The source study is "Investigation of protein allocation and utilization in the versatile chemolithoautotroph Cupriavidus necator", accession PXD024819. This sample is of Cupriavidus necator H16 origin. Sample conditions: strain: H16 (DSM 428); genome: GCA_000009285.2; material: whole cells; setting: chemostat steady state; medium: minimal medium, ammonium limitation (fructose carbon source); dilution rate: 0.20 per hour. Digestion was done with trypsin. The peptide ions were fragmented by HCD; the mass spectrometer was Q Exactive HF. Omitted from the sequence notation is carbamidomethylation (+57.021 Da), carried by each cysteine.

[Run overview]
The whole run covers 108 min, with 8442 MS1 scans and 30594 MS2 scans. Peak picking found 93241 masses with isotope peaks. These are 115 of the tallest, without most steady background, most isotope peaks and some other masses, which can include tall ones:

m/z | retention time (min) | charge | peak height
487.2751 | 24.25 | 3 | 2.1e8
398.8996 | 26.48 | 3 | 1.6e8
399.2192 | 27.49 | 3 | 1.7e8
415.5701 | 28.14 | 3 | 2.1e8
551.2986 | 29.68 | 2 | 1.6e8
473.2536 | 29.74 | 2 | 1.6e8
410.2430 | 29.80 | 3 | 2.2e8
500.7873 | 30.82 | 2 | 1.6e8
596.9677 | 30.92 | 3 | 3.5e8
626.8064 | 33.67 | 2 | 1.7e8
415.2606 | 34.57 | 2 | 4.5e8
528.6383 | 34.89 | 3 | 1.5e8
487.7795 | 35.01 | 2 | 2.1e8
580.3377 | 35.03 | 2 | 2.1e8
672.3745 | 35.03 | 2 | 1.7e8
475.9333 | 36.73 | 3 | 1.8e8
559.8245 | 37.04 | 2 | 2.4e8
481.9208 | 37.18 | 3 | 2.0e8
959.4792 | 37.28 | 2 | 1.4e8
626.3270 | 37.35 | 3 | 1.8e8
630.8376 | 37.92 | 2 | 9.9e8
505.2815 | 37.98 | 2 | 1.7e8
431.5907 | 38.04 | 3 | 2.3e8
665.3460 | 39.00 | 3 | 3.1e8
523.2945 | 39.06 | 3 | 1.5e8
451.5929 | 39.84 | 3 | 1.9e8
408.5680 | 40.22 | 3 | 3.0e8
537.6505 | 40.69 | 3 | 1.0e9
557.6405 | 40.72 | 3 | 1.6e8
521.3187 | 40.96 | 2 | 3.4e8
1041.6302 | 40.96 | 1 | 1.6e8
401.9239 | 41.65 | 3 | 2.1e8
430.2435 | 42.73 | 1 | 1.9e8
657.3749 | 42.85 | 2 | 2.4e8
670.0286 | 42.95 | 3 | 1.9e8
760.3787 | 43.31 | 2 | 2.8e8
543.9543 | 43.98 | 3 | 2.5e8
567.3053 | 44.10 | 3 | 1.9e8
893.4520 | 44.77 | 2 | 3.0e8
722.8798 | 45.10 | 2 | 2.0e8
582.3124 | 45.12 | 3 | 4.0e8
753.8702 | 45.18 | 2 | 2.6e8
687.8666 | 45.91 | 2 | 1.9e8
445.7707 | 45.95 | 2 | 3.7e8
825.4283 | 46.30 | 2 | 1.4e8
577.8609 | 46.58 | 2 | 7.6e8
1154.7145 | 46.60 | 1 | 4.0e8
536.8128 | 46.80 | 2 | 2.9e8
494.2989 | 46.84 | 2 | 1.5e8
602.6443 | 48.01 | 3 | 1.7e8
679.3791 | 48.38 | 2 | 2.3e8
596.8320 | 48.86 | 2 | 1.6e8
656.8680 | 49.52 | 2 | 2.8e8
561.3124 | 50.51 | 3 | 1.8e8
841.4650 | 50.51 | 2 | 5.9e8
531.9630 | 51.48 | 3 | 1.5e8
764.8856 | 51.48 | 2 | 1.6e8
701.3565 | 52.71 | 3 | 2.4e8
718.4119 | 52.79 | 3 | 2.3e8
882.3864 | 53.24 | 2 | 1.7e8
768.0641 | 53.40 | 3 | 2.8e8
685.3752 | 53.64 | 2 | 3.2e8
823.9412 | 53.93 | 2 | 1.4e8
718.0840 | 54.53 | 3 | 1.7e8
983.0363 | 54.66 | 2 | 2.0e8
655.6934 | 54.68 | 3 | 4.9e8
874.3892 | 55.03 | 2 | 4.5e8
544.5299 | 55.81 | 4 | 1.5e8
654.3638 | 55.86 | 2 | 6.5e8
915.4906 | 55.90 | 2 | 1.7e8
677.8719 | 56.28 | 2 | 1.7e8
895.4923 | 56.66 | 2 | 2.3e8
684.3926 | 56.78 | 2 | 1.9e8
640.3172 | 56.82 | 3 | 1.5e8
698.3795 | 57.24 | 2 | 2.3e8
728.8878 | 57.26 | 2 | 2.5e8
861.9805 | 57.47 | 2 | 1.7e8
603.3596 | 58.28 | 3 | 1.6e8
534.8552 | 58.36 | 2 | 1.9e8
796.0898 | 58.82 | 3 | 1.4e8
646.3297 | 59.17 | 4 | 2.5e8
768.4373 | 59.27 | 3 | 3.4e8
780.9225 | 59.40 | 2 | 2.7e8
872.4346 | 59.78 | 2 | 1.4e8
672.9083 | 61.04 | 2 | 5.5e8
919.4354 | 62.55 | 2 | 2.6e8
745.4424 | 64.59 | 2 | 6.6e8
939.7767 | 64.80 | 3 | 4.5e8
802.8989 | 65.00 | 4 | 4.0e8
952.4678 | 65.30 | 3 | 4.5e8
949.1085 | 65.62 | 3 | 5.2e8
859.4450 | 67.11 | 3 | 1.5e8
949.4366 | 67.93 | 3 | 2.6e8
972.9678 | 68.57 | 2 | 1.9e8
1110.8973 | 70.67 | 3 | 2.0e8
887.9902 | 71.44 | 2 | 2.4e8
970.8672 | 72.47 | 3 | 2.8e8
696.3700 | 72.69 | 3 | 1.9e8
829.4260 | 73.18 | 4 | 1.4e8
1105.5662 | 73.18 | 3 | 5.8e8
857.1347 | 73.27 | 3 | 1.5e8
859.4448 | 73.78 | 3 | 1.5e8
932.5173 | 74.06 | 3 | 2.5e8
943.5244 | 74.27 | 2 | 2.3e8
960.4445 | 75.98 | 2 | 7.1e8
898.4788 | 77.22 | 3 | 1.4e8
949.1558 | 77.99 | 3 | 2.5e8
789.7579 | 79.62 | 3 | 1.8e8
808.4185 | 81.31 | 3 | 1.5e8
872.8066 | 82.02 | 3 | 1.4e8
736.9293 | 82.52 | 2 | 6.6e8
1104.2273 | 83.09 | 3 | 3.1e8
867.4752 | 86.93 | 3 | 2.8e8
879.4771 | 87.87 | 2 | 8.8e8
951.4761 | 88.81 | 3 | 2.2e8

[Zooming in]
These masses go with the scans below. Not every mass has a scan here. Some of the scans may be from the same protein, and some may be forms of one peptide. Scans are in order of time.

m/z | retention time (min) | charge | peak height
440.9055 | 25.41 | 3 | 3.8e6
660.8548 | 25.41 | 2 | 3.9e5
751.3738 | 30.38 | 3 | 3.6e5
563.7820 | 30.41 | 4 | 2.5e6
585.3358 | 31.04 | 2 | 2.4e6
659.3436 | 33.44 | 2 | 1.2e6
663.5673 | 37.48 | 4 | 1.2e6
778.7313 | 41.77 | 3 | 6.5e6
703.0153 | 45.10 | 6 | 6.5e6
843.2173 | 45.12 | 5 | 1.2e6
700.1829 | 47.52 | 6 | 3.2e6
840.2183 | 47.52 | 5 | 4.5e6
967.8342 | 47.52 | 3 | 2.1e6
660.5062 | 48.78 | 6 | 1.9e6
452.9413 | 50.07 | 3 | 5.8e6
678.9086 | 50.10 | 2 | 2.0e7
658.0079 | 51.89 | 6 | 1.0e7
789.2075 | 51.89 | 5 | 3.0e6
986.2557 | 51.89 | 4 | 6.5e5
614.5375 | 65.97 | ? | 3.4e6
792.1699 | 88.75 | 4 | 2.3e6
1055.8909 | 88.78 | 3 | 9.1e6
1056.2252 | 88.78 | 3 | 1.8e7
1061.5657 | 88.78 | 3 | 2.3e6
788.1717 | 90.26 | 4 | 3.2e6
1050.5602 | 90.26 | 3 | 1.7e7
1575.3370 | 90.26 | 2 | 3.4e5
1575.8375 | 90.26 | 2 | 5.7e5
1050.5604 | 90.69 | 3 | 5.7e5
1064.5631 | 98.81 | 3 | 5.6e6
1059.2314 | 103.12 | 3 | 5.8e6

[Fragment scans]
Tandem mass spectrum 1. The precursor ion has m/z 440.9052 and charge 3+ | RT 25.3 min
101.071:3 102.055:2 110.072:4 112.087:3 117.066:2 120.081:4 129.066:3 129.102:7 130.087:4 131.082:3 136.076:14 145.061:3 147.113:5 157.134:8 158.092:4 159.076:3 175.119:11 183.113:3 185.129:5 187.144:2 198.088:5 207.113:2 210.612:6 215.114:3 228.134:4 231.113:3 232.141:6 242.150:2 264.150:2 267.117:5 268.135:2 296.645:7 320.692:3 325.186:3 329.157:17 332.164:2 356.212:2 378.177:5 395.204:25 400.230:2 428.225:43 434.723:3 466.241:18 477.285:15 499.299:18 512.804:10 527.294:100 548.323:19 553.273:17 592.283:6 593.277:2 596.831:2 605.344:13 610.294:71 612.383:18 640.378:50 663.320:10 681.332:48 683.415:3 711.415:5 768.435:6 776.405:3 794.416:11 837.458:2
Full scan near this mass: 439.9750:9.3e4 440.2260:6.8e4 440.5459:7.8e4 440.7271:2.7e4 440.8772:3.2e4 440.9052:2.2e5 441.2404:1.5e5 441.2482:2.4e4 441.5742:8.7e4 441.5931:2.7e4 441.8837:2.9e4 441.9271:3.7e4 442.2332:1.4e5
Leading candidate: RGDVVLAGSAYGR
Estimated probability: 99%
Alternative assignments: n/a
Source protein: Translation initiation factor IF-2 (infB, Q0K9B9)
Peak annotations: 101.07 (int. AG-CO), 112.09 (immonium R-NH3), 117.07 (int. GS-CO), 129.07 (int. AG), 131.08 (int. SA-CO), 136.08 (immonium Y), 145.06 (int. GS), 157.13 (int. LA-CO), 158.09 (y1-NH3), 159.08 (int. SA), 175.12 (y1), 185.13 (int. LA), 215.11 (y2-NH3), 232.14 (y2), 242.15 (int. LAG), 264.15 (b5++), 268.14 (y5-H2O++), 296.65 (y6-H2O++), 320.69 (b6++), 329.16 (b3), 332.16 (y7-H2O++), 356.21 (b7++), 378.18 (y3-NH3), 395.20 (y3), 400.23 (a4), 428.23 (b4), 466.24 (y4), 499.30 (a5), 527.29 (b5), 553.27 (y5), 592.28 (y6-H2O), 610.29 (y6), 612.38 (a6), 640.38 (b6), 663.32 (y7-H2O), 681.33 (y7), 683.42 (a7), 711.42 (b7), 768.44 (b8), 776.41 (y8-H2O), 794.42 (y8), 837.46 (b9-H2O)

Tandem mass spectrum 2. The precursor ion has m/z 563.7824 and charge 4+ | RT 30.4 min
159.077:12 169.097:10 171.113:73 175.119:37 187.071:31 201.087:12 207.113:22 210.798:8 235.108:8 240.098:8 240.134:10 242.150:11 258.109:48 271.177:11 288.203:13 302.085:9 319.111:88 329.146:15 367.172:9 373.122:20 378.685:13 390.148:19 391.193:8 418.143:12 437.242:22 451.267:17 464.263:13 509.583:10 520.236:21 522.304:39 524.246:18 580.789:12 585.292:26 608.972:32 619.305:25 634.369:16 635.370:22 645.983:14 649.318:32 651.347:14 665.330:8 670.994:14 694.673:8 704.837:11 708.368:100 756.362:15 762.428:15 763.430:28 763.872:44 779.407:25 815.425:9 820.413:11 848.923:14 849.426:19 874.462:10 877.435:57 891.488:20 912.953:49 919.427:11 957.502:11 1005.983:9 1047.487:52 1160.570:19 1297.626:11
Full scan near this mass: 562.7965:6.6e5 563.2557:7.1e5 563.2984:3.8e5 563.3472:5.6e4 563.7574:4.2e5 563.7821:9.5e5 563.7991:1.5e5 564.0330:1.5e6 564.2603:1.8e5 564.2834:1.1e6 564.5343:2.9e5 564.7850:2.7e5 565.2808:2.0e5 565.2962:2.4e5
Leading candidate: VAAGEAGGITQHIGAYHVETDR
Estimated probability: 99%
Alternative assignments: n/a
Source protein: Translation initiation factor IF-2 (infB, Q0K9B9)
Peak annotations: 159.08 (int. GE-CO), 171.11 (b2), 175.12 (y1), 187.07 (int. GE), 201.09 (int. EA), 207.11 (int. AY-CO), 235.11 (int. AY), 240.10 (int. AGE-H2O), 242.15 (b3), 258.11 (int. AGE), 329.15 (int. AAGE), 367.17 (int. TQH), 378.69 (y6++), 391.19 (y3), 509.58 (y13+++), 520.24 (y4), 524.25 (y9++), 580.79 (y10++), 585.29 (y16+++), 608.97 (y17+++), 619.31 (y5), 649.32 (y11++), 670.99 (y19+++), 694.67 (y20+++), 704.84 (y12-NH3++), 708.37 (b9-H2O), 756.36 (y6), 763.87 (y13++), 820.41 (y14++), 848.92 (y15++), 849.43 (y15++ M+1), 877.44 (y16++), 912.95 (y17++), 919.43 (y7), 1005.98 (y19++), 1047.49 (y9), 1160.57 (y10), 1297.63 (y11)

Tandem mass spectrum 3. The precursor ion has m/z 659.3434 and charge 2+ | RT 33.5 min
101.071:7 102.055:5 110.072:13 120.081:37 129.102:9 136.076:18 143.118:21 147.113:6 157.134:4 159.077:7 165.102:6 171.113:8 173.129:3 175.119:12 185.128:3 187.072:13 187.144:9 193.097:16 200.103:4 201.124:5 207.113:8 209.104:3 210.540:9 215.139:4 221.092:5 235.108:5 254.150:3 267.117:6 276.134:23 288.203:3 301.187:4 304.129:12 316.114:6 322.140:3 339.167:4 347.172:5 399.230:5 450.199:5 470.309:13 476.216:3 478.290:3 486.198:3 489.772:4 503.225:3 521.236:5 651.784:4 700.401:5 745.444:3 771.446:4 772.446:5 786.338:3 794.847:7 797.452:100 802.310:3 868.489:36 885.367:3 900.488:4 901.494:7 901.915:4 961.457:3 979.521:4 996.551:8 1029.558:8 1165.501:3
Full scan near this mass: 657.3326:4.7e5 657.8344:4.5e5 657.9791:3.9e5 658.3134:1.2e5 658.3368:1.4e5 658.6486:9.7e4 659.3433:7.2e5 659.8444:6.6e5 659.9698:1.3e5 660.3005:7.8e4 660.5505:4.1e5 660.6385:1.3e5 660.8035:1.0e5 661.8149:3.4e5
Leading candidate: SSFQAPTEPVVR
Estimated probability: 99%
Alternative assignments: n/a
Source protein: Translation initiation factor IF-2 (infB, Q0K9B9)
Peak annotations: 101.07 (immonium Q), 102.06 (immonium E), 120.08 (immonium F), 175.12 (y1), 200.10 (int. QA), 207.11 (int. SF-CO), 235.11 (int. SF), 276.13 (int. FQ), 304.13 (b3-H2O), 322.14 (b3), 347.17 (int. FQA), 399.23 (y7++), 450.20 (b4), 470.31 (y4), 489.77 (y9-H2O++), 503.23 (b5-H2O), 521.24 (b5), 700.40 (y6), 797.45 (y7), 868.49 (y8), 979.52 (y9-NH3), 996.55 (y9)

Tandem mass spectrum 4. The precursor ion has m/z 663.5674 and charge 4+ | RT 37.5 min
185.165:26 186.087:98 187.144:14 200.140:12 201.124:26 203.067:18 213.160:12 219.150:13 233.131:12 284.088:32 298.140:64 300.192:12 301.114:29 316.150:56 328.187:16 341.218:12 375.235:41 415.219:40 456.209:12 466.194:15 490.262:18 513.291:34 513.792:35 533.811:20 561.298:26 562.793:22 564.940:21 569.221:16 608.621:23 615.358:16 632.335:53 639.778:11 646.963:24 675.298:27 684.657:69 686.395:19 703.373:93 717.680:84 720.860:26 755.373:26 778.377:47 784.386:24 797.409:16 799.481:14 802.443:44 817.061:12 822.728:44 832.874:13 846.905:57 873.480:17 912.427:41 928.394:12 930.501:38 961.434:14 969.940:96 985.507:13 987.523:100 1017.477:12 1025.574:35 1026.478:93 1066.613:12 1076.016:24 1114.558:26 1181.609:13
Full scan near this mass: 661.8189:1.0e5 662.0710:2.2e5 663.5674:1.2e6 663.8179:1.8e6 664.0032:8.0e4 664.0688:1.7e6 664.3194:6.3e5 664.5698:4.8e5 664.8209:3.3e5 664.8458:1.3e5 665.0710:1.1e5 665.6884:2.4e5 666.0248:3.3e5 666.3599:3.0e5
Leading candidate: GQDSLVIDMHDSTAGHGGAVAAADLSR
Estimated probability: 99%
Alternative assignments: n/a
Source protein: DNA polymerase III subunit epsilon (dnaQ, Q0K8W5)
Peak annotations: 185.17 (int. LV-CO), 186.09 (b2), 201.12 (int. SL), 203.07 (int. DS), 213.16 (int. LV), 284.09 (b3-NH3), 298.14 (int. DSL-H2O), 300.19 (int. SLV), 301.11 (b3), 316.15 (int. DSL), 328.19 (int. VID), 375.24 (y3), 415.22 (int. DSLV), 490.26 (y4), 561.30 (y5), 562.79 (y12++), 564.94 (y18+++), 608.62 (y19+++), 632.34 (y6), 646.96 (y20+++), 684.66 (y21+++), 703.37 (y7), 717.68 (y22+++), 720.86 (y16++), 755.37 (y23+++), 778.38 (y17++), 784.39 (y24+++), 802.44 (y8), 822.73 (y25+++), 832.87 (b16++), 846.91 (y18++), 873.48 (y9), 912.43 (y19++), 930.50 (y10), 961.43 (y20-NH3++), 969.94 (y20++), 987.52 (y11), 1017.48 (y21-H2O++), 1026.48 (y21++), 1076.02 (y22++), 1181.61 (y13)

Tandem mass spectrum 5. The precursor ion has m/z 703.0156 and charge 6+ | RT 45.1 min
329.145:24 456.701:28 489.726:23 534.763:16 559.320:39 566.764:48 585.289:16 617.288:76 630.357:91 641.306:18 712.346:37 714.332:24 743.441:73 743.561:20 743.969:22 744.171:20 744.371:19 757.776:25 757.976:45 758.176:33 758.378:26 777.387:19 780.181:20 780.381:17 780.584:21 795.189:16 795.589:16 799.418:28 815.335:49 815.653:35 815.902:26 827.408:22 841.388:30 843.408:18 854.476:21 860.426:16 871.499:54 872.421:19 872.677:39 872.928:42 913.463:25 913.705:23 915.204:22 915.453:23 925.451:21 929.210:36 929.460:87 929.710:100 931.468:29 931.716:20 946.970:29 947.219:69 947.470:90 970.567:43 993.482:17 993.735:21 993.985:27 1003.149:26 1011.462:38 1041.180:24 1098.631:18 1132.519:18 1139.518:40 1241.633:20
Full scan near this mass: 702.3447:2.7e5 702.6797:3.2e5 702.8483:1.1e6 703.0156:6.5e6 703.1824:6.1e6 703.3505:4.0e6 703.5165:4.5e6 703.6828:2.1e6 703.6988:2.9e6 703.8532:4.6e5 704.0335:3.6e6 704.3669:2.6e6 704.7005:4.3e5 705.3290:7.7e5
Leading candidate: VAAGEAGGITQHIGAYHVETDRGVITFLDTPGHEAFTAM[Oxidation]R via the M+1 peak
Estimated probability: 90%
Alternative assignments: n/a
Source protein: Translation initiation factor IF-2 (infB, Q0K9B9)
Peak annotations: 489.73 (y8++), 534.76 (y10-CH4SO++), 566.76 (y10++), 585.29 (y11-CH4SO++), 617.29 (y11++), 641.31 (y5), 712.35 (y6), 777.39 (y7-CH4SO), 827.41 (y22+++), 841.39 (y7), 860.43 (y23+++), 931.47 (b19++), 1003.15 (y27+++), 1132.52 (y10)

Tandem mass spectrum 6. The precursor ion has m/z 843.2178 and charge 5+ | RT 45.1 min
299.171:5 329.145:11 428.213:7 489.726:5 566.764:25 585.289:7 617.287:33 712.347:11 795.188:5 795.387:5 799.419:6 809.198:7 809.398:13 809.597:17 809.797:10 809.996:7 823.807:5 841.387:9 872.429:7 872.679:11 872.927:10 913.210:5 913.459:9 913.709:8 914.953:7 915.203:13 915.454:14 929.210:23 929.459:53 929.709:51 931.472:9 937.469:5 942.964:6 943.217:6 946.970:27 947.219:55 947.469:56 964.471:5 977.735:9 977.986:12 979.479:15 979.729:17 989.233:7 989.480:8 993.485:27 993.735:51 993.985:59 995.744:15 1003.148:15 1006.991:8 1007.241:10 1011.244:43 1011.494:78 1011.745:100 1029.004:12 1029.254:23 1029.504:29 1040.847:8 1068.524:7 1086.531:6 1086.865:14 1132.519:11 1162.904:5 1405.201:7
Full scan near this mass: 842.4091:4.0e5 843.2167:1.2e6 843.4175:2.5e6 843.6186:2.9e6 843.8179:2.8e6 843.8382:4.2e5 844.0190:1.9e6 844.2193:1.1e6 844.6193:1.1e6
Leading candidate: VAAGEAGGITQHIGAYHVETDRGVITFLDTPGHEAFTAM[Oxidation]R
Estimated probability: 90%
Alternative assignments: n/a
Source protein: Translation initiation factor IF-2 (infB, Q0K9B9)
Peak annotations: 299.17 (b4), 428.21 (b5), 489.73 (y8++), 566.76 (y10++), 585.29 (y11-CH4SO++), 617.29 (y11++), 712.35 (y6), 809.20 (y38^5), 809.40 (y38^5 M+1), 809.60 (y38^5 M+2), 809.80 (y38^5 M+3), 841.39 (y7), 937.47 (b11-H2O), 1003.15 (y27+++), 1040.85 (y28+++), 1068.52 (y10-CH4SO), 1086.53 (y29+++), 1086.87 (y29+++ M+1), 1132.52 (y10), 1162.90 (y31+++)

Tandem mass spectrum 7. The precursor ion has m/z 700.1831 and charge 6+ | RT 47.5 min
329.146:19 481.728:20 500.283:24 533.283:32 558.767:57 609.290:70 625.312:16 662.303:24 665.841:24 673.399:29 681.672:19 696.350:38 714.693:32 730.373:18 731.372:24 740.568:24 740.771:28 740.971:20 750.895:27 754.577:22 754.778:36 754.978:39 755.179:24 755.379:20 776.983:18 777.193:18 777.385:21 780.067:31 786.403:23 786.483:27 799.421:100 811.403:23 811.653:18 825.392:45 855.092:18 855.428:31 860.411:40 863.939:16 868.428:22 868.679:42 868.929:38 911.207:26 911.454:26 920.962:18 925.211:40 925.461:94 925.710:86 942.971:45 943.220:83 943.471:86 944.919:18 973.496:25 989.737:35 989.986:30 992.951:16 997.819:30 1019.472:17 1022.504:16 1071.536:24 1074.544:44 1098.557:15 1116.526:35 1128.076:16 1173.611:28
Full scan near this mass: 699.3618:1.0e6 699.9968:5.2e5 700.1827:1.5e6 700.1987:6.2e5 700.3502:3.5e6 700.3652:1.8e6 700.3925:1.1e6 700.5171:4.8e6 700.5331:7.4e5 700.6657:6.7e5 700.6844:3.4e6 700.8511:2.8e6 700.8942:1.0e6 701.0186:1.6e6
Compared with scan 6, the neutral mass is about 16.00 Da lighter. Shifted by that mass, divided by the ion's charge: scan 6's y6 to 696.35, y7 to 825.39, y8++ to 481.73, y10 to 1116.53, y10++ to 558.77.
Leading candidate: VAAGEAGGITQHIGAYHVETDRGVITFLDTPGHEAFTAMR
Estimated probability: 60%
Alternative assignments: n/a
Source protein: Translation initiation factor IF-2 (infB, Q0K9B9), if the peptide is right
Peak annotations: 329.15 (int. AAGE), 481.73 (y8++), 558.77 (y10++), 609.29 (y11++), 625.31 (y5), 696.35 (y6), 825.39 (y7), 855.09 (y23+++), 855.43 (y23+++ M+1), 997.82 (y27+++), 1019.47 (y9), 1116.53 (y10)
Probably co-isolated: ILVTIEDGVADVR/2 at m/z 700.39, with 731.37 (y7), 860.41 (y8), 973.50 (y9), 1074.54 (y10), 1173.61 (y11)

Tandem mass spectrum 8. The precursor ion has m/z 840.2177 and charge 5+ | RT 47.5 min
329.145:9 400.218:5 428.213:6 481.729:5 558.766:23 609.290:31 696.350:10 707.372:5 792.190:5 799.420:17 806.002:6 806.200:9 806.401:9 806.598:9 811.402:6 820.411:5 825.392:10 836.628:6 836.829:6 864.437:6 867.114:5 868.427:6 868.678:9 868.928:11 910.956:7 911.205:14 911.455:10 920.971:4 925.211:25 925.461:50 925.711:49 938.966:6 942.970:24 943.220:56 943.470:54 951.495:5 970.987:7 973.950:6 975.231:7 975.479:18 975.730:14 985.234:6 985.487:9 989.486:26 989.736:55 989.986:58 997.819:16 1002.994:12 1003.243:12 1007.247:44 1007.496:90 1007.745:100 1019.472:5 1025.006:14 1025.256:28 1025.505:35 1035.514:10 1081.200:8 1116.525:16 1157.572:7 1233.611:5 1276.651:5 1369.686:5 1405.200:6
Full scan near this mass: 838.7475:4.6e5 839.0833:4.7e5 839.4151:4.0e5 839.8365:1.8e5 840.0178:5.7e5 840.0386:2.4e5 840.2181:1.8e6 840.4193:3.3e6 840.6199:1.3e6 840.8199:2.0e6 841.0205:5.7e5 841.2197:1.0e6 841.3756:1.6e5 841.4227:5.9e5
Leading candidate: VAAGEAGGITQHIGAYHVETDRGVITFLDTPGHEAFTAMR via the M+1 peak
Estimated probability: 90%
Alternative assignments: n/a
Source protein: Translation initiation factor IF-2 (infB, Q0K9B9)
Peak annotations: 400.22 (a5), 428.21 (b5), 481.73 (y8++), 558.77 (y10++), 609.29 (y11++), 696.35 (y6), 806.00 (y38^5), 806.20 (y38^5 M+1), 806.40 (y38^5 M+2), 806.60 (y38^5 M+3), 825.39 (y7), 997.82 (y27+++), 1019.47 (y9), 1035.51 (y28+++), 1081.20 (y29+++), 1116.53 (y10), 1157.57 (y31+++)

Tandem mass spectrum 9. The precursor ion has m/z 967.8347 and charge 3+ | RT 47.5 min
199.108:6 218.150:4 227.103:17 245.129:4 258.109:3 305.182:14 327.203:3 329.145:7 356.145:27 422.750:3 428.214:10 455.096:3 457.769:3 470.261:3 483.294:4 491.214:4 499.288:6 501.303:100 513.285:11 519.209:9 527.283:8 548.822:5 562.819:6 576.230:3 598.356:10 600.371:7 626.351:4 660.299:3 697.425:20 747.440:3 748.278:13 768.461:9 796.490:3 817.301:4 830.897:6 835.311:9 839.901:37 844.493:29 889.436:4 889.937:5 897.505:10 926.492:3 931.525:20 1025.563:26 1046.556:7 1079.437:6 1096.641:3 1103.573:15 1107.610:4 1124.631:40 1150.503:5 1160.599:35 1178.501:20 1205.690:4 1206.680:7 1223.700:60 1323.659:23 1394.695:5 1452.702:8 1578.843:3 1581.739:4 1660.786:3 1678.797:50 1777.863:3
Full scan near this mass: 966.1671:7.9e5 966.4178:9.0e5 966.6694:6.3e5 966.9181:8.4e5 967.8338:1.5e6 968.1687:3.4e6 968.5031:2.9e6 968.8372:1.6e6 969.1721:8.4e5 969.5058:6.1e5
Leading candidate: VKQELVAEQVVPEEYGGDSPFVPVSAK
Estimated probability: 99%
Alternative assignments: n/a
Source protein: Translation initiation factor IF-2 (infB, Q0K9B9)
Peak annotations: 199.11 (int. PE-CO), 218.15 (y2), 227.10 (int. PE), 245.13 (int. PF), 258.11 (int. QE), 305.18 (y3), 327.20 (int. QVV), 329.15 (int. AEQ), 356.15 (int. PEE), 422.75 (y8++), 428.21 (int. VAEQ), 470.26 (int. QELV), 483.29 (y5-H2O), 499.29 (int. KQEL), 501.30 (y5), 513.29 (b9++), 519.21 (int. PEEY), 562.82 (b10++), 576.23 (int. PEEYG), 598.36 (b5), 600.37 (y6), 697.43 (b6), 747.44 (y7), 768.46 (b7), 830.90 (y16-H2O++), 839.90 (y16++), 844.49 (y8), 889.44 (y17++), 889.94 (y17++ M+1), 897.51 (b8), 931.53 (y9), 1025.56 (b9), 1046.56 (y10), 1096.64 (a10), 1103.57 (y11), 1107.61 (b10-NH3), 1124.63 (b10), 1160.60 (y12), 1205.69 (b11-H2O), 1206.68 (b11-NH3), 1223.70 (b11), 1323.66 (y13), 1452.70 (y14), 1578.84 (b14), 1581.74 (y15), 1660.79 (y16-H2O), 1678.80 (y16), 1777.86 (y17)

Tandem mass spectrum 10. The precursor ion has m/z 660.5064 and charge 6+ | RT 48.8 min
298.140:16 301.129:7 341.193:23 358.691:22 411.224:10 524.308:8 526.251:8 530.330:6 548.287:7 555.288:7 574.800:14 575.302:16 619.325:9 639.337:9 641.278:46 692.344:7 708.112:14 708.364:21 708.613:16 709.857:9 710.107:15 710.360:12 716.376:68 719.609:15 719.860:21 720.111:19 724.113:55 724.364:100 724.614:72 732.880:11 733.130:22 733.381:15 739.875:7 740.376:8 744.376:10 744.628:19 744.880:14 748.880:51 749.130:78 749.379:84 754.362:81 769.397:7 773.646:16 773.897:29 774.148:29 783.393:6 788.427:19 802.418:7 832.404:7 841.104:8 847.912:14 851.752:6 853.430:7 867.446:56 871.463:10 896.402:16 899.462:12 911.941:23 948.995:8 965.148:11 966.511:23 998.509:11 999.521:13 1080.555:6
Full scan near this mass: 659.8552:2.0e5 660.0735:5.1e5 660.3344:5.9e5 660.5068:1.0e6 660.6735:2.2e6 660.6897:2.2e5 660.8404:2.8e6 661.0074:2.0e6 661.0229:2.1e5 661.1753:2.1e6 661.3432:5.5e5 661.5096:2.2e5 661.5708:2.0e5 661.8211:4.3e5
Leading candidate: LDDPEALLVVGGEEHTDAELLPRPPVVTVM[Oxidation]GHVDHGK
Estimated probability: 90%
Alternative assignments: n/a
Source protein: Translation initiation factor IF-2 (infB, Q0K9B9)
Peak annotations: 298.14 (int. PEA), 341.19 (y3), 411.22 (int. PEAL), 524.31 (int. PEALL), 555.29 (y5), 641.28 (b6), 692.34 (y6), 744.88 (y14++), 754.36 (b7), 832.40 (y8-CH4SO), 841.10 (y23+++), 867.45 (b8), 871.46 (y16++), 896.40 (y8), 965.15 (y27+++), 966.51 (b9)

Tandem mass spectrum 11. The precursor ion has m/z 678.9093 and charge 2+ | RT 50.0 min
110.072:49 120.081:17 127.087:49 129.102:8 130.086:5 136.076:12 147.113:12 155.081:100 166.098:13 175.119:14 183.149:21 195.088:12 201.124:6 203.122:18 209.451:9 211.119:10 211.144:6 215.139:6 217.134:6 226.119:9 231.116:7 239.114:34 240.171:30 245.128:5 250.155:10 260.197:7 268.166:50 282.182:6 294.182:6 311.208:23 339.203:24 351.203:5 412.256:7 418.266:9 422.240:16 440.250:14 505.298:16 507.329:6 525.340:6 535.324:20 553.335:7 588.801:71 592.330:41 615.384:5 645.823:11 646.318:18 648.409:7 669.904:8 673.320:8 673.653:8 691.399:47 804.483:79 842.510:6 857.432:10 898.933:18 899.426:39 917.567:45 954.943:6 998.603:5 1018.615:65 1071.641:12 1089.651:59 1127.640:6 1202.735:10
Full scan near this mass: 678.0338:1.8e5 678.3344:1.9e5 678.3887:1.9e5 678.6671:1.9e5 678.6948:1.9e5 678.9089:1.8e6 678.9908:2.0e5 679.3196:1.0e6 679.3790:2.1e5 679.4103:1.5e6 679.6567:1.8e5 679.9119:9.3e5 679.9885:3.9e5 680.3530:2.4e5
Leading candidate: GPIATILVSSGTLK
Estimated probability: 99%
Alternative assignments: n/a
Source protein: Translation initiation factor IF-2 (infB, Q0K9B9)
Peak annotations: 127.09 (a2), 129.10 (y1-H2O), 130.09 (y1-NH3), 147.11 (y1), 155.08 (b2), 183.15 (int. PI-CO), 211.14 (int. PI), 215.14 (int. TI), 240.17 (a3), 250.16 (b3-H2O), 260.20 (y2), 268.17 (b3), 282.18 (int. PIA), 311.21 (a4), 339.20 (b4), 412.26 (a5), 418.27 (y4), 422.24 (b5-H2O), 440.25 (b5), 505.30 (y5), 525.34 (a6), 535.32 (b6-H2O), 553.34 (b6), 592.33 (y6), 648.41 (b7-H2O), 669.90 (p-H2O++), 691.40 (y7), 804.48 (y8), 917.57 (y9), 1018.62 (y10), 1071.64 (y11-H2O), 1089.65 (y11), 1202.74 (y12)

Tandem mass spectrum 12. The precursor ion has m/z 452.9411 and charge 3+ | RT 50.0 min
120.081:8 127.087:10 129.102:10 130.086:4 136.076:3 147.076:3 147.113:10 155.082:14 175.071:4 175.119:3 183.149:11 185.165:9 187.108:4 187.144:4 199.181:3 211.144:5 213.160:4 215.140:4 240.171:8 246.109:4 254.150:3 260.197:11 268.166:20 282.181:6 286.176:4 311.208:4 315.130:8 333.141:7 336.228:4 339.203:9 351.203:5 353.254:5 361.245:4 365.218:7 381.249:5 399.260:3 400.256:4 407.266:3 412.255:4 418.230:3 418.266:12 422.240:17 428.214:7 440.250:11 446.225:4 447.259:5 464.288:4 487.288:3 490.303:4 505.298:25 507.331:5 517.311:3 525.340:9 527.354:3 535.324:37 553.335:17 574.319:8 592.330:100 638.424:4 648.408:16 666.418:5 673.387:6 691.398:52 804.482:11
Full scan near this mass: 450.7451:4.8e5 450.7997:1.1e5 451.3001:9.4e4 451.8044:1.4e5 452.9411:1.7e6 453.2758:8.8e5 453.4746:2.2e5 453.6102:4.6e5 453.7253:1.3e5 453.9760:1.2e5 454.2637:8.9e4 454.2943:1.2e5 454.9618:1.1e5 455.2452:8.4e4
The same neutral mass as scan 11, in a different charge state and at about the same time. Shared peaks include scan 11's b6, y1, y2, y4, y5, y6, y7 and y8.
Leading candidate: GPIATILVSSGTLK
Estimated probability: 99%
Alternative assignments: n/a
Source protein: Translation initiation factor IF-2 (infB, Q0K9B9)
Peak annotations: 127.09 (a2), 129.10 (y1-H2O), 130.09 (y1-NH3), 147.08 (int. SS-CO), 147.11 (y1), 155.08 (b2), 175.07 (int. SS), 183.15 (int. PI-CO), 185.17 (int. LV-CO), 187.11 (int. VS), 187.14 (int. TI-CO), 211.14 (int. PI), 213.16 (int. LV), 215.14 (int. TI), 240.17 (a3), 246.11 (int. SGT), 260.20 (y2), 268.17 (b3), 282.18 (int. PIA), 286.18 (int. IAT), 311.21 (a4), 333.14 (int. SSGT), 339.20 (b4), 361.25 (y3), 399.26 (int. IATI), 400.26 (y4-H2O), 412.26 (a5), 418.27 (y4), 422.24 (b5-H2O), 440.25 (b5), 487.29 (y5-H2O), 505.30 (y5), 525.34 (a6), 535.32 (b6-H2O), 553.34 (b6), 574.32 (y6-H2O), 592.33 (y6), 638.42 (a7), 648.41 (b7-H2O), 666.42 (b7), 673.39 (y7-H2O), 691.40 (y7), 804.48 (y8)

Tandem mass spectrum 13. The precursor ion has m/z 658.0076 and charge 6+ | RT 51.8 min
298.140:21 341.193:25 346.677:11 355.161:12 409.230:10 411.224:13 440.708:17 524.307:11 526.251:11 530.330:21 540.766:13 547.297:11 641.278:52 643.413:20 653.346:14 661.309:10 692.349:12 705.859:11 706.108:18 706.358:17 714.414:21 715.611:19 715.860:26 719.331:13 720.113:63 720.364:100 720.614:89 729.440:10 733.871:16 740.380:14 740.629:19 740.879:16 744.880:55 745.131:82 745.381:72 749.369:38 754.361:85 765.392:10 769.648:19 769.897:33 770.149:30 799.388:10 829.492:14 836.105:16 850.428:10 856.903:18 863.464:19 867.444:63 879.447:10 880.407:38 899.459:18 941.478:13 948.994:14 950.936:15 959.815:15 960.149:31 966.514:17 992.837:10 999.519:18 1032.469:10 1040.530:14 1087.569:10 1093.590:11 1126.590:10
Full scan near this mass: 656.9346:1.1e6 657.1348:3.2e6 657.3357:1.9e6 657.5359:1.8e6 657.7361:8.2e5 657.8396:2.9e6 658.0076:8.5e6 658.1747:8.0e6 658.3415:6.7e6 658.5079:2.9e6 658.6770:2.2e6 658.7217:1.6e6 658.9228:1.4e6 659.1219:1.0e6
Leading candidate: LDDPEALLVVGGEEHTDAELLPRPPVVTVMGHVDHGK via the M+1 peak
Estimated probability: 90%
Alternative assignments: n/a
Source protein: Translation initiation factor IF-2 (infB, Q0K9B9)
Peak annotations: 298.14 (int. PEA), 341.19 (y3), 346.68 (y6++), 411.22 (int. PEAL), 440.71 (y8++), 524.31 (int. PEALL), 540.77 (y10++), 641.28 (b6), 692.35 (y6), 749.37 (y7), 754.36 (b7), 863.46 (y16++), 867.44 (b8), 880.41 (y8), 959.82 (y27+++), 960.15 (y27+++ M+1), 966.51 (b9), 992.84 (y28+++)

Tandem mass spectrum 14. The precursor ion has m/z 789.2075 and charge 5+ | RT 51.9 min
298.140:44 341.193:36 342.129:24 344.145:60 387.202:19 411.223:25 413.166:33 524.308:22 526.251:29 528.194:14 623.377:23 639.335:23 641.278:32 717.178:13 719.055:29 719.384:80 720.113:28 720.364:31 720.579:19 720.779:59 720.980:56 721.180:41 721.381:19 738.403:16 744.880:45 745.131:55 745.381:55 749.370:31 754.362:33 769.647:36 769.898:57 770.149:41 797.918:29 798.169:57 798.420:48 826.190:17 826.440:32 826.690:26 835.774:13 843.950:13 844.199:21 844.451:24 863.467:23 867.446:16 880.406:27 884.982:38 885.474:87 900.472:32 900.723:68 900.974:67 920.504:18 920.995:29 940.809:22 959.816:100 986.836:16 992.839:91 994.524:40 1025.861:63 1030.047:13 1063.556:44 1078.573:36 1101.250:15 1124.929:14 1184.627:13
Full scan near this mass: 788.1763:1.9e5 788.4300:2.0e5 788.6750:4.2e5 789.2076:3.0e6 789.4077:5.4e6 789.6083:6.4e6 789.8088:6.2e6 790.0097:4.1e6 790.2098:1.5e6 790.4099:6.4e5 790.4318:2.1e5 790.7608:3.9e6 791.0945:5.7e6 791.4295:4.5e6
Relative to scan 10, this peptide measures about 15.99 Da lighter. Recurring here: that scan's b6, b7, b8 and y3. Moved by the same mass, divided by the ion's charge: scan 10's y8 to 880.41, y16++ to 863.47, y23+++ to 835.77, y27+++ to 959.82.
Leading candidate: LDDPEALLVVGGEEHTDAELLPRPPVVTVMGHVDHGK
Estimated probability: 90%
Alternative assignments: n/a
Source protein: Translation initiation factor IF-2 (infB, Q0K9B9)
Peak annotations: 298.14 (int. PEA), 341.19 (y3), 342.13 (int. DPE), 344.15 (b3), 411.22 (int. PEAL), 413.17 (int. DPEA), 524.31 (int. PEALL), 623.38 (int. PEALLV), 641.28 (b6), 720.58 (y34^5), 720.78 (y34^5 M+1), 720.98 (y34^5 M+2), 721.18 (y34^5 M+3), 749.37 (y7), 754.36 (b7), 835.77 (y23+++), 863.47 (y16++), 867.45 (b8), 880.41 (y8), 940.81 (y26+++), 959.82 (y27+++), 992.84 (y28+++), 1025.86 (y29+++), 1063.56 (y30+++), 1101.25 (y31+++), 1124.93 (y32+++), 1184.63 (y22++)

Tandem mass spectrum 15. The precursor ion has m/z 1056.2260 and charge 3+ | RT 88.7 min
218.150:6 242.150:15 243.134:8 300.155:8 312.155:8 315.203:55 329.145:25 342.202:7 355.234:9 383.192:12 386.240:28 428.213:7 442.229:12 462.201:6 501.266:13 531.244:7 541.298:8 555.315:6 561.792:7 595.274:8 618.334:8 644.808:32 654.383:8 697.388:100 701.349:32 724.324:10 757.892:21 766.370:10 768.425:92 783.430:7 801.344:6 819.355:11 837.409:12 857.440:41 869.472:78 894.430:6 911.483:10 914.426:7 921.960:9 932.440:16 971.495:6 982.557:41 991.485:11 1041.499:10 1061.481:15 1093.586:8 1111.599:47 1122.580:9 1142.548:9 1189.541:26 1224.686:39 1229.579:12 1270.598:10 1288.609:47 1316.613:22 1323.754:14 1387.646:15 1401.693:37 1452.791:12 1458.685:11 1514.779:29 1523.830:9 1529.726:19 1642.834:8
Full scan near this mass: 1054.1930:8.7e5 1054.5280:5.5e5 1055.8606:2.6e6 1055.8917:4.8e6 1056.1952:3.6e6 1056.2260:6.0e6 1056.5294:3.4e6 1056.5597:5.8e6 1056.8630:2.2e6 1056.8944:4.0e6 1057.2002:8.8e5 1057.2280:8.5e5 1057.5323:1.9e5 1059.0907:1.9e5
Leading candidate: M[Oxidation]GTGVEDLLEQVLLQAEVLELTAPVDAPAK via the M+1 peak
Estimated probability: 99%
Alternative assignments: n/a
Source protein: Translation initiation factor IF-2 (infB, Q0K9B9)
Peak annotations: 218.15 (y2), 242.15 (int. LQ), 243.13 (int. LE), 300.16 (int. AEV), 312.16 (int. PVD), 315.20 (y3), 329.15 (int. QAE), 342.20 (int. DLL), 355.23 (int. LLQ), 383.19 (int. APVD), 386.24 (y4), 428.21 (int. QAEV), 442.23 (int. LQAE), 462.20 (b5), 501.27 (y5), 697.39 (y7), 768.43 (y8), 801.34 (b8-H2O), 819.36 (b8), 869.47 (y9), 914.43 (b9-H2O), 932.44 (b9), 982.56 (y10), 1061.48 (b10), 1093.59 (y11-H2O), 1111.60 (y11), 1189.54 (b11), 1224.69 (y12), 1270.60 (b12-H2O), 1288.61 (b12), 1323.75 (y13), 1401.69 (b13), 1452.79 (y14), 1514.78 (b14), 1523.83 (y15), 1642.83 (b15)

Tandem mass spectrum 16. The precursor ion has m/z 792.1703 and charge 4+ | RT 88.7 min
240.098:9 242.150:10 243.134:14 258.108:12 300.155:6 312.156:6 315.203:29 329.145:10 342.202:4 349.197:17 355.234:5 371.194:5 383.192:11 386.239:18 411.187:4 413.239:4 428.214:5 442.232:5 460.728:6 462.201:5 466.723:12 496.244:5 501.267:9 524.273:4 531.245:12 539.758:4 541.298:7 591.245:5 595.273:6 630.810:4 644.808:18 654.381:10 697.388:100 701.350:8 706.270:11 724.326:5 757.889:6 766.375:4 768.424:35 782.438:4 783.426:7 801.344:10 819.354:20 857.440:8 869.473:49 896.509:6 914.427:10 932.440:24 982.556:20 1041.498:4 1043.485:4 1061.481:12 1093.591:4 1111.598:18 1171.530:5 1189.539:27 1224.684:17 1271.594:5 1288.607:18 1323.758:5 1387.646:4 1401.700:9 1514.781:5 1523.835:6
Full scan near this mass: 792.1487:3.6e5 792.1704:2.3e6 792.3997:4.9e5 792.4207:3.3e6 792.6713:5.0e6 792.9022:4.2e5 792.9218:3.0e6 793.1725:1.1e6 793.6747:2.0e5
Leading candidate: M[Oxidation]GTGVEDLLEQVLLQAEVLELTAPVDAPAK
Estimated probability: 99%
Alternative assignments: n/a
Source protein: Translation initiation factor IF-2 (infB, Q0K9B9)
Peak annotations: 240.10 (int. EQ-H2O), 242.15 (int. LQ), 243.13 (int. LE), 258.11 (int. EQ), 300.16 (int. AEV), 312.16 (int. PVD), 315.20 (y3), 329.15 (int. QAE), 342.20 (int. DLL), 349.20 (y7++), 355.23 (int. LLQ), 371.19 (int. LEQ), 383.19 (int. APVD), 386.24 (y4), 413.24 (int. AEVL), 428.21 (int. QAEV), 442.23 (int. LQAE), 462.20 (b5), 501.27 (y5), 591.25 (b6), 697.39 (y7), 706.27 (b7), 768.42 (y8), 801.34 (b8-H2O), 819.35 (b8), 869.47 (y9), 914.43 (b9-H2O), 932.44 (b9), 982.56 (y10), 1061.48 (b10), 1093.59 (y11-H2O), 1111.60 (y11), 1171.53 (b11-H2O), 1189.54 (b11), 1224.68 (y12), 1288.61 (b12), 1323.76 (y13), 1401.70 (b13), 1514.78 (b14), 1523.84 (y15)

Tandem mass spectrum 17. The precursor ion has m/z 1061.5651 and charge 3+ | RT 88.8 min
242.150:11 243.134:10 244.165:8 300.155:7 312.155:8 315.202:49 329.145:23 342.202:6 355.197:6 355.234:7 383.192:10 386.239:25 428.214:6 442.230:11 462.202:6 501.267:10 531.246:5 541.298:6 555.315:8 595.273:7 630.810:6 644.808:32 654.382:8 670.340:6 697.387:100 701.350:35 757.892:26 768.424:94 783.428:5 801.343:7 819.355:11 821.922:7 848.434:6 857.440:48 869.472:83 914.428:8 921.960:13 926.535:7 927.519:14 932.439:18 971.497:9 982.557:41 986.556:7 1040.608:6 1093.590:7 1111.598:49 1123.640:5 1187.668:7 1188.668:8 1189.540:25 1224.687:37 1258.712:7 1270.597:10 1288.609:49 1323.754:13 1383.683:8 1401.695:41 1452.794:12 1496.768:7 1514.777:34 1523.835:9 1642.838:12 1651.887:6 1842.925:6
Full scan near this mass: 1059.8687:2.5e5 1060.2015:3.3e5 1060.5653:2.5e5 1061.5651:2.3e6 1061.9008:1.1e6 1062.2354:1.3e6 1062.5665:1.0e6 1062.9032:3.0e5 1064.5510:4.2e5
Leading candidate: M[Oxidation]GTGVEELLEQVLLQAEVLELTAPVDAPAK via the M+3 peak
Estimated probability: 90%
Alternative assignments: n/a
Source protein: a variant or close relative of Translation initiation factor IF-2 (infB, Q0K9B9)
Peak annotations: 242.15 (int. LQ), 243.13 (int. EL), 300.16 (int. AEV), 312.16 (int. PVD), 315.20 (y3), 329.15 (int. QAE), 342.20 (int. EVL), 355.23 (int. LLQ), 383.19 (int. APVD), 386.24 (y4), 428.21 (int. QAEV), 442.23 (int. LQAE), 462.20 (b5), 501.27 (y5), 697.39 (y7), 768.42 (y8), 869.47 (y9), 982.56 (y10), 1093.59 (y11-H2O), 1111.60 (y11), 1224.69 (y12), 1323.75 (y13), 1452.79 (y14), 1523.84 (y15), 1651.89 (y16)

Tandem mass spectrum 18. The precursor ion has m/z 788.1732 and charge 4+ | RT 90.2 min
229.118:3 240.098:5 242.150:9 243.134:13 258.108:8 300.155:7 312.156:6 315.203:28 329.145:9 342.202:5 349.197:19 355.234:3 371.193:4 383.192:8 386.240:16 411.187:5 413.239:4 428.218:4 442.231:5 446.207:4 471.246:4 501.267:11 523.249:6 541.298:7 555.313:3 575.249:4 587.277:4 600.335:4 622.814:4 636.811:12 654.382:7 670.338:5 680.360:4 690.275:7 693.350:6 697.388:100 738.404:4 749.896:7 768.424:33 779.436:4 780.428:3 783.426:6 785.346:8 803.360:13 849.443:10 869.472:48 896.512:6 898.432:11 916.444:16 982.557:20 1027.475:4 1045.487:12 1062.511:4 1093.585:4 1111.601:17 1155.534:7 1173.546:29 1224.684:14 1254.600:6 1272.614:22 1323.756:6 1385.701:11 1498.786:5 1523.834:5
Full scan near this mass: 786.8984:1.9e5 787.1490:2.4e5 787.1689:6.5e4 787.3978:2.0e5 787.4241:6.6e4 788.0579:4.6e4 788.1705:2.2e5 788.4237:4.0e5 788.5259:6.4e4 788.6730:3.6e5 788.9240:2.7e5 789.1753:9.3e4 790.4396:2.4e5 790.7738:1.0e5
Compared with scan 16, this peptide measures about 15.99 Da lighter. Recurring here: that scan's y7++, y8, y9, y10, y11, y12, y13 and y15. Moved by the same mass: scan 16's b5 to 446.21, b6 to 575.25, b7 to 690.28, b8 to 803.36, b9 to 916.44.
Leading candidate: MGTGVEDLLEQVLLQAEVLELTAPVDAPAK
Estimated probability: 99%
Alternative assignments: n/a
Source protein: Translation initiation factor IF-2 (infB, Q0K9B9)
Peak annotations: 229.12 (int. VE), 240.10 (int. EQ-H2O), 242.15 (int. LQ), 243.13 (int. LE), 258.11 (int. EQ), 300.16 (int. AEV), 312.16 (int. PVD), 315.20 (y3), 329.15 (int. QAE), 342.20 (int. DLL), 349.20 (y7++), 355.23 (int. LLQ), 371.19 (int. LEQ), 383.19 (int. APVD), 386.24 (y4), 413.24 (int. AEVL), 442.23 (int. LQAE), 446.21 (b5), 471.25 (int. EDLL), 501.27 (y5), 575.25 (b6), 600.34 (y6), 680.36 (y7-NH3), 690.28 (b7), 697.39 (y7), 768.42 (y8), 785.35 (b8-H2O), 803.36 (b8), 869.47 (y9), 898.43 (b9-H2O), 916.44 (b9), 982.56 (y10), 1027.48 (b10-H2O), 1045.49 (b10), 1093.59 (y11-H2O), 1111.60 (y11), 1155.53 (b11-H2O), 1173.55 (b11), 1224.68 (y12), 1254.60 (b12-H2O), 1272.61 (b12), 1323.76 (y13), 1385.70 (b13), 1498.79 (b14), 1523.83 (y15)

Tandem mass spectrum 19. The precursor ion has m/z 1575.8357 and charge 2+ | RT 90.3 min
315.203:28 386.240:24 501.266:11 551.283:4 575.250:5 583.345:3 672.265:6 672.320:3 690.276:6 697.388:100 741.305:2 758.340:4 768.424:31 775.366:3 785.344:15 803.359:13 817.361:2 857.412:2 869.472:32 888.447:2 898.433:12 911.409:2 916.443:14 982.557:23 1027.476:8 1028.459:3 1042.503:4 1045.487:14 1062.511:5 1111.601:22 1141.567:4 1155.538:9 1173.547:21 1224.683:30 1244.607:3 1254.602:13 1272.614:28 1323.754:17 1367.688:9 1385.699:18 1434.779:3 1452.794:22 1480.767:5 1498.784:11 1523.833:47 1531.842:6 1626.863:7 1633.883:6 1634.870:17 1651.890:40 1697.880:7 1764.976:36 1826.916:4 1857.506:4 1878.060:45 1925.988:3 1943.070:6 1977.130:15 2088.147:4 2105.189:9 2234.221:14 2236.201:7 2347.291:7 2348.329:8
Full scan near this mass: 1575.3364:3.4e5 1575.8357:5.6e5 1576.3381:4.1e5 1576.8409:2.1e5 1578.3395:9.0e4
Leading candidate: MGTGVEDLLEQVLLQAEVLELTAPVDAPAK via the M+1 peak
Estimated probability: 98%
Alternative assignments: n/a
Source protein: Translation initiation factor IF-2 (infB, Q0K9B9)
Peak annotations: 315.20 (y3), 386.24 (y4), 501.27 (y5), 551.28 (int. PVDAPA), 575.25 (b6), 672.27 (b7-H2O), 690.28 (b7), 697.39 (y7), 768.42 (y8), 775.37 (a8), 785.34 (b8-H2O), 803.36 (b8), 869.47 (y9), 888.45 (a9), 898.43 (b9-H2O), 916.44 (b9), 982.56 (y10), 1027.48 (b10-H2O), 1045.49 (b10), 1111.60 (y11), 1155.54 (b11-H2O), 1173.55 (b11), 1224.68 (y12), 1254.60 (b12-H2O), 1272.61 (b12), 1323.75 (y13), 1367.69 (b13-H2O), 1385.70 (b13), 1434.78 (y14-H2O), 1452.79 (y14), 1480.77 (b14-H2O), 1498.78 (b14), 1523.83 (y15), 1633.88 (y16-H2O), 1634.87 (y16-NH3), 1651.89 (y16), 1697.88 (b16), 1764.98 (y17), 1826.92 (b17), 1878.06 (y18), 1925.99 (b18), 1977.13 (y19), 2088.15 (y20-NH3), 2105.19 (y20), 2234.22 (y21)

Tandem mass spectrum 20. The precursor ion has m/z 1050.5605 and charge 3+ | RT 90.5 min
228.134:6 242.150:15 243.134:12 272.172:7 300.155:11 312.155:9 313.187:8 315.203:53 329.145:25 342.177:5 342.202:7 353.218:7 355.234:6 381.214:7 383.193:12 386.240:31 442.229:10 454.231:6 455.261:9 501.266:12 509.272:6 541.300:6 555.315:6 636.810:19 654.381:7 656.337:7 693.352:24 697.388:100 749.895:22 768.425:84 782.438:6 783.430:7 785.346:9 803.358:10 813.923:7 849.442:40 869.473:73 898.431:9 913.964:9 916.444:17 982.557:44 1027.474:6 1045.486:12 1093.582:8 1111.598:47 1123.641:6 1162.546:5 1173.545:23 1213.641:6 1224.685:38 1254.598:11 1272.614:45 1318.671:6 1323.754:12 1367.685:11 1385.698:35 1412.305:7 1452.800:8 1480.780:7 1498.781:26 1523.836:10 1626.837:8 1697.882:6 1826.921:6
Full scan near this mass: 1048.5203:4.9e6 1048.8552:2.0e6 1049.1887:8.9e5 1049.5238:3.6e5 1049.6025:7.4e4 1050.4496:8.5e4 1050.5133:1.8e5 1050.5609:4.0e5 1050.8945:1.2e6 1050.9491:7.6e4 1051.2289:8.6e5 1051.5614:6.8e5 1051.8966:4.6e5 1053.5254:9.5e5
The same neutral mass as scan 18, in a different charge state and at about the same time. Recurring here: that scan's y7, y8, y9, y10, y11, y12, y13 and y15.
Leading candidate: MGTGVEDLLEQVLLQAEVLELTAPVDAPAK
Estimated probability: 99%
Alternative assignments: n/a
Source protein: Translation initiation factor IF-2 (infB, Q0K9B9)
Peak annotations: 228.13 (int. QV), 242.15 (int. LQ), 243.13 (int. LE), 300.16 (int. AEV), 312.16 (int. PVD), 313.19 (int. LQA), 315.20 (y3), 329.15 (int. QAE), 342.20 (int. DLL), 355.23 (int. LLQ), 383.19 (int. APVD), 386.24 (y4), 442.23 (int. LQAE), 501.27 (y5), 697.39 (y7), 768.43 (y8), 785.35 (b8-H2O), 803.36 (b8), 869.47 (y9), 898.43 (b9-H2O), 916.44 (b9), 982.56 (y10), 1027.47 (b10-H2O), 1045.49 (b10), 1093.58 (y11-H2O), 1111.60 (y11), 1173.55 (b11), 1224.69 (y12), 1254.60 (b12-H2O), 1272.61 (b12), 1323.75 (y13), 1367.69 (b13-H2O), 1385.70 (b13), 1452.80 (y14), 1480.78 (b14-H2O), 1498.78 (b14), 1523.84 (y15), 1626.84 (b15), 1697.88 (b16), 1826.92 (b17)

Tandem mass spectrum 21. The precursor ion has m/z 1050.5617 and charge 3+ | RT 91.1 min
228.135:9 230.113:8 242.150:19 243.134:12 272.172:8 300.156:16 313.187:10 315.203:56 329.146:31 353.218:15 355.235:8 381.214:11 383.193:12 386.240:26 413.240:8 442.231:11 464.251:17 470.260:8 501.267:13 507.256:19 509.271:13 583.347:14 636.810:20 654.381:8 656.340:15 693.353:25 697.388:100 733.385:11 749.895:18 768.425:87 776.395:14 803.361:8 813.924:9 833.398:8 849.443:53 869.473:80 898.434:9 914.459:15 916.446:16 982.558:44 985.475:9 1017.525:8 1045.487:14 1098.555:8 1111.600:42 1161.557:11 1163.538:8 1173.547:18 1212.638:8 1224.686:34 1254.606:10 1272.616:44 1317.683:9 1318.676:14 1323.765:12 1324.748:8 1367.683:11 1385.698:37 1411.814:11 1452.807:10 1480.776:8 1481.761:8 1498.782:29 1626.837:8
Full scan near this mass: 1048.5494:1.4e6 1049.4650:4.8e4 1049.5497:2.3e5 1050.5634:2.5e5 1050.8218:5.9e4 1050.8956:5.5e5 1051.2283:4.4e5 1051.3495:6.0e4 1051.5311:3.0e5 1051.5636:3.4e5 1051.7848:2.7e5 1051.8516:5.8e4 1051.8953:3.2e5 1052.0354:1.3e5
The same neutral mass as scan 18, in a different charge state. The peaks in common include scan 18's y4, y5, y7, y8, y9, y10, y11 and y12.
Leading candidate: MGTGVEDLLEQVLLQAEVLELTAPVDAPAK
Estimated probability: 99%
Alternative assignments: n/a
Source protein: Translation initiation factor IF-2 (infB, Q0K9B9)
Peak annotations: 228.14 (int. QV), 242.15 (int. LQ), 243.13 (int. LE), 300.16 (int. AEV), 313.19 (int. LQA), 315.20 (y3), 329.15 (int. QAE), 355.24 (int. LLQ), 383.19 (int. APVD), 386.24 (y4), 413.24 (int. AEVL), 442.23 (int. LQAE), 470.26 (int. LEQV), 501.27 (y5), 697.39 (y7), 768.43 (y8), 803.36 (b8), 869.47 (y9), 898.43 (b9-H2O), 916.45 (b9), 982.56 (y10), 1045.49 (b10), 1111.60 (y11), 1173.55 (b11), 1224.69 (y12), 1254.61 (b12-H2O), 1272.62 (b12), 1367.68 (b13-H2O), 1385.70 (b13), 1452.81 (y14), 1480.78 (b14-H2O), 1481.76 (b14-NH3), 1498.78 (b14), 1626.84 (b15)

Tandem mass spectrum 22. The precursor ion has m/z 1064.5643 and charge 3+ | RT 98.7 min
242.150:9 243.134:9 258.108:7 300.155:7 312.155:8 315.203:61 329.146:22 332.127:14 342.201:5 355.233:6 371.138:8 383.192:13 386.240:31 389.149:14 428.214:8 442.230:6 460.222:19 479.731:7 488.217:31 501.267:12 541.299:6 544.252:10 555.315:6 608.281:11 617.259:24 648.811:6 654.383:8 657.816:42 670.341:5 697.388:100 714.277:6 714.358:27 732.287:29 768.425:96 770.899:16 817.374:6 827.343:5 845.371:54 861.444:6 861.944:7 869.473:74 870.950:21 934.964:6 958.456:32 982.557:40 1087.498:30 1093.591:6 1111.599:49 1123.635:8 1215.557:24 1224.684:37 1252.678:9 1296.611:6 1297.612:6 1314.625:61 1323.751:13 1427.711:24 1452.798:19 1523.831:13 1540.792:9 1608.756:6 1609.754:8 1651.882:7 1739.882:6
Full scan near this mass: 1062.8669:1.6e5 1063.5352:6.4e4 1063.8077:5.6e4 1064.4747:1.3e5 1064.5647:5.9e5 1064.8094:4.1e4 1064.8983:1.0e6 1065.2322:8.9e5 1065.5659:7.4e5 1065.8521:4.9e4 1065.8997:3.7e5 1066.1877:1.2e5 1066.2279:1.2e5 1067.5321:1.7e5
Leading candidate: no confident match

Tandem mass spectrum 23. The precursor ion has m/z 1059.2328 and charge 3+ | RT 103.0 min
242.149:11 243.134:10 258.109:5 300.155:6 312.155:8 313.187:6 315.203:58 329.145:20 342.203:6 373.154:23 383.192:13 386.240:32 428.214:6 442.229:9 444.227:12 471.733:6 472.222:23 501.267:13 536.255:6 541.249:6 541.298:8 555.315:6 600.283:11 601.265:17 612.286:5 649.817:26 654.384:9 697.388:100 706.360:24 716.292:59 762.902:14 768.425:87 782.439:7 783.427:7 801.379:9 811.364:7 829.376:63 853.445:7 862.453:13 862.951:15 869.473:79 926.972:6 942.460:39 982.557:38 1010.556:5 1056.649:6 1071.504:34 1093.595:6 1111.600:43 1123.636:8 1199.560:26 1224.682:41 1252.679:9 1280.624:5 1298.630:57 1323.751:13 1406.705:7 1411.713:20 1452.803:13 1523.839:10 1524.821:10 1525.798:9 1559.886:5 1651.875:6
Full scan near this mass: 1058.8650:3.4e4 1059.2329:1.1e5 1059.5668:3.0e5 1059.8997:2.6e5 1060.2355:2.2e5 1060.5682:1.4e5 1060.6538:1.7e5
Leading candidate: unidentified

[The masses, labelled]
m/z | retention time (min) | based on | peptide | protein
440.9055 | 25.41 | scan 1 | RGDVVLAGSAYGR | infB
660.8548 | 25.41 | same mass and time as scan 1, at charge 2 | RGDVVLAGSAYGR | infB
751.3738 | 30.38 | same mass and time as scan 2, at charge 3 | VAAGEAGGITQHIGAYHVETDR | infB
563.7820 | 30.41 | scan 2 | VAAGEAGGITQHIGAYHVETDR | infB
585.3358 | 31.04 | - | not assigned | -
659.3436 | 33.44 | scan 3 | SSFQAPTEPVVR | infB
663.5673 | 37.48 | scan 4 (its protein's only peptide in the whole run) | GQDSLVIDMHDSTAGHGGAVAAADLSR | dnaQ (rests on one peptide)
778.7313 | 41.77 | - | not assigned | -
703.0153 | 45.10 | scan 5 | VAAGEAGGITQHIGAYHVETDRGVITFLDTPGHEAFTAM[Oxidation]R via the M+1 peak | infB
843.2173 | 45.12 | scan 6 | VAAGEAGGITQHIGAYHVETDRGVITFLDTPGHEAFTAM[Oxidation]R | infB
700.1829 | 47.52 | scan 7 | VAAGEAGGITQHIGAYHVETDRGVITFLDTPGHEAFTAMR (uncertain) | infB, if the peptide is right
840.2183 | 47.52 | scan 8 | VAAGEAGGITQHIGAYHVETDRGVITFLDTPGHEAFTAMR via the M+1 peak | infB
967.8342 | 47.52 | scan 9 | VKQELVAEQVVPEEYGGDSPFVPVSAK | infB
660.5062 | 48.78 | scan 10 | LDDPEALLVVGGEEHTDAELLPRPPVVTVM[Oxidation]GHVDHGK | infB
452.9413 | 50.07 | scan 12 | GPIATILVSSGTLK | infB
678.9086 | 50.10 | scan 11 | GPIATILVSSGTLK | infB
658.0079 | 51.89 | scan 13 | LDDPEALLVVGGEEHTDAELLPRPPVVTVMGHVDHGK via the M+1 peak | infB
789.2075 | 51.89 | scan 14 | LDDPEALLVVGGEEHTDAELLPRPPVVTVMGHVDHGK | infB
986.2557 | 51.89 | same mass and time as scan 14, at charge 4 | LDDPEALLVVGGEEHTDAELLPRPPVVTVMGHVDHGK | infB
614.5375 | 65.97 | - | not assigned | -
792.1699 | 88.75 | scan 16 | M[Oxidation]GTGVEDLLEQVLLQAEVLELTAPVDAPAK | infB
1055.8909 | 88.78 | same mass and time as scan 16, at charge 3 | M[Oxidation]GTGVEDLLEQVLLQAEVLELTAPVDAPAK | infB
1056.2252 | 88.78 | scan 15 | M[Oxidation]GTGVEDLLEQVLLQAEVLELTAPVDAPAK via the M+1 peak | infB
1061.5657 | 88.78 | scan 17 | M[Oxidation]GTGVEELLEQVLLQAEVLELTAPVDAPAK via the M+3 peak | a variant or close relative of infB
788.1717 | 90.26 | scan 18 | MGTGVEDLLEQVLLQAEVLELTAPVDAPAK | infB
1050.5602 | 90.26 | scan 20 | MGTGVEDLLEQVLLQAEVLELTAPVDAPAK | infB
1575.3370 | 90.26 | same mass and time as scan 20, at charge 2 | MGTGVEDLLEQVLLQAEVLELTAPVDAPAK | infB
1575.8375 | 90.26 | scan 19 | MGTGVEDLLEQVLLQAEVLELTAPVDAPAK via the M+1 peak | infB
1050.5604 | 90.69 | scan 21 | MGTGVEDLLEQVLLQAEVLELTAPVDAPAK | infB
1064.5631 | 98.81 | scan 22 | not assigned | -
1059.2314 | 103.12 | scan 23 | not assigned | -

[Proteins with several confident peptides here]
- Scans 1, 2, 3, 5, 6, 8, 9, 10, 11, 12, 13, 14, 15, 16, 17, 18, 19, 20 and 21: 9 peptides of Translation initiation factor IF-2 (infB, Q0K9B9) or of its close relatives. Scan 7 may belong here too.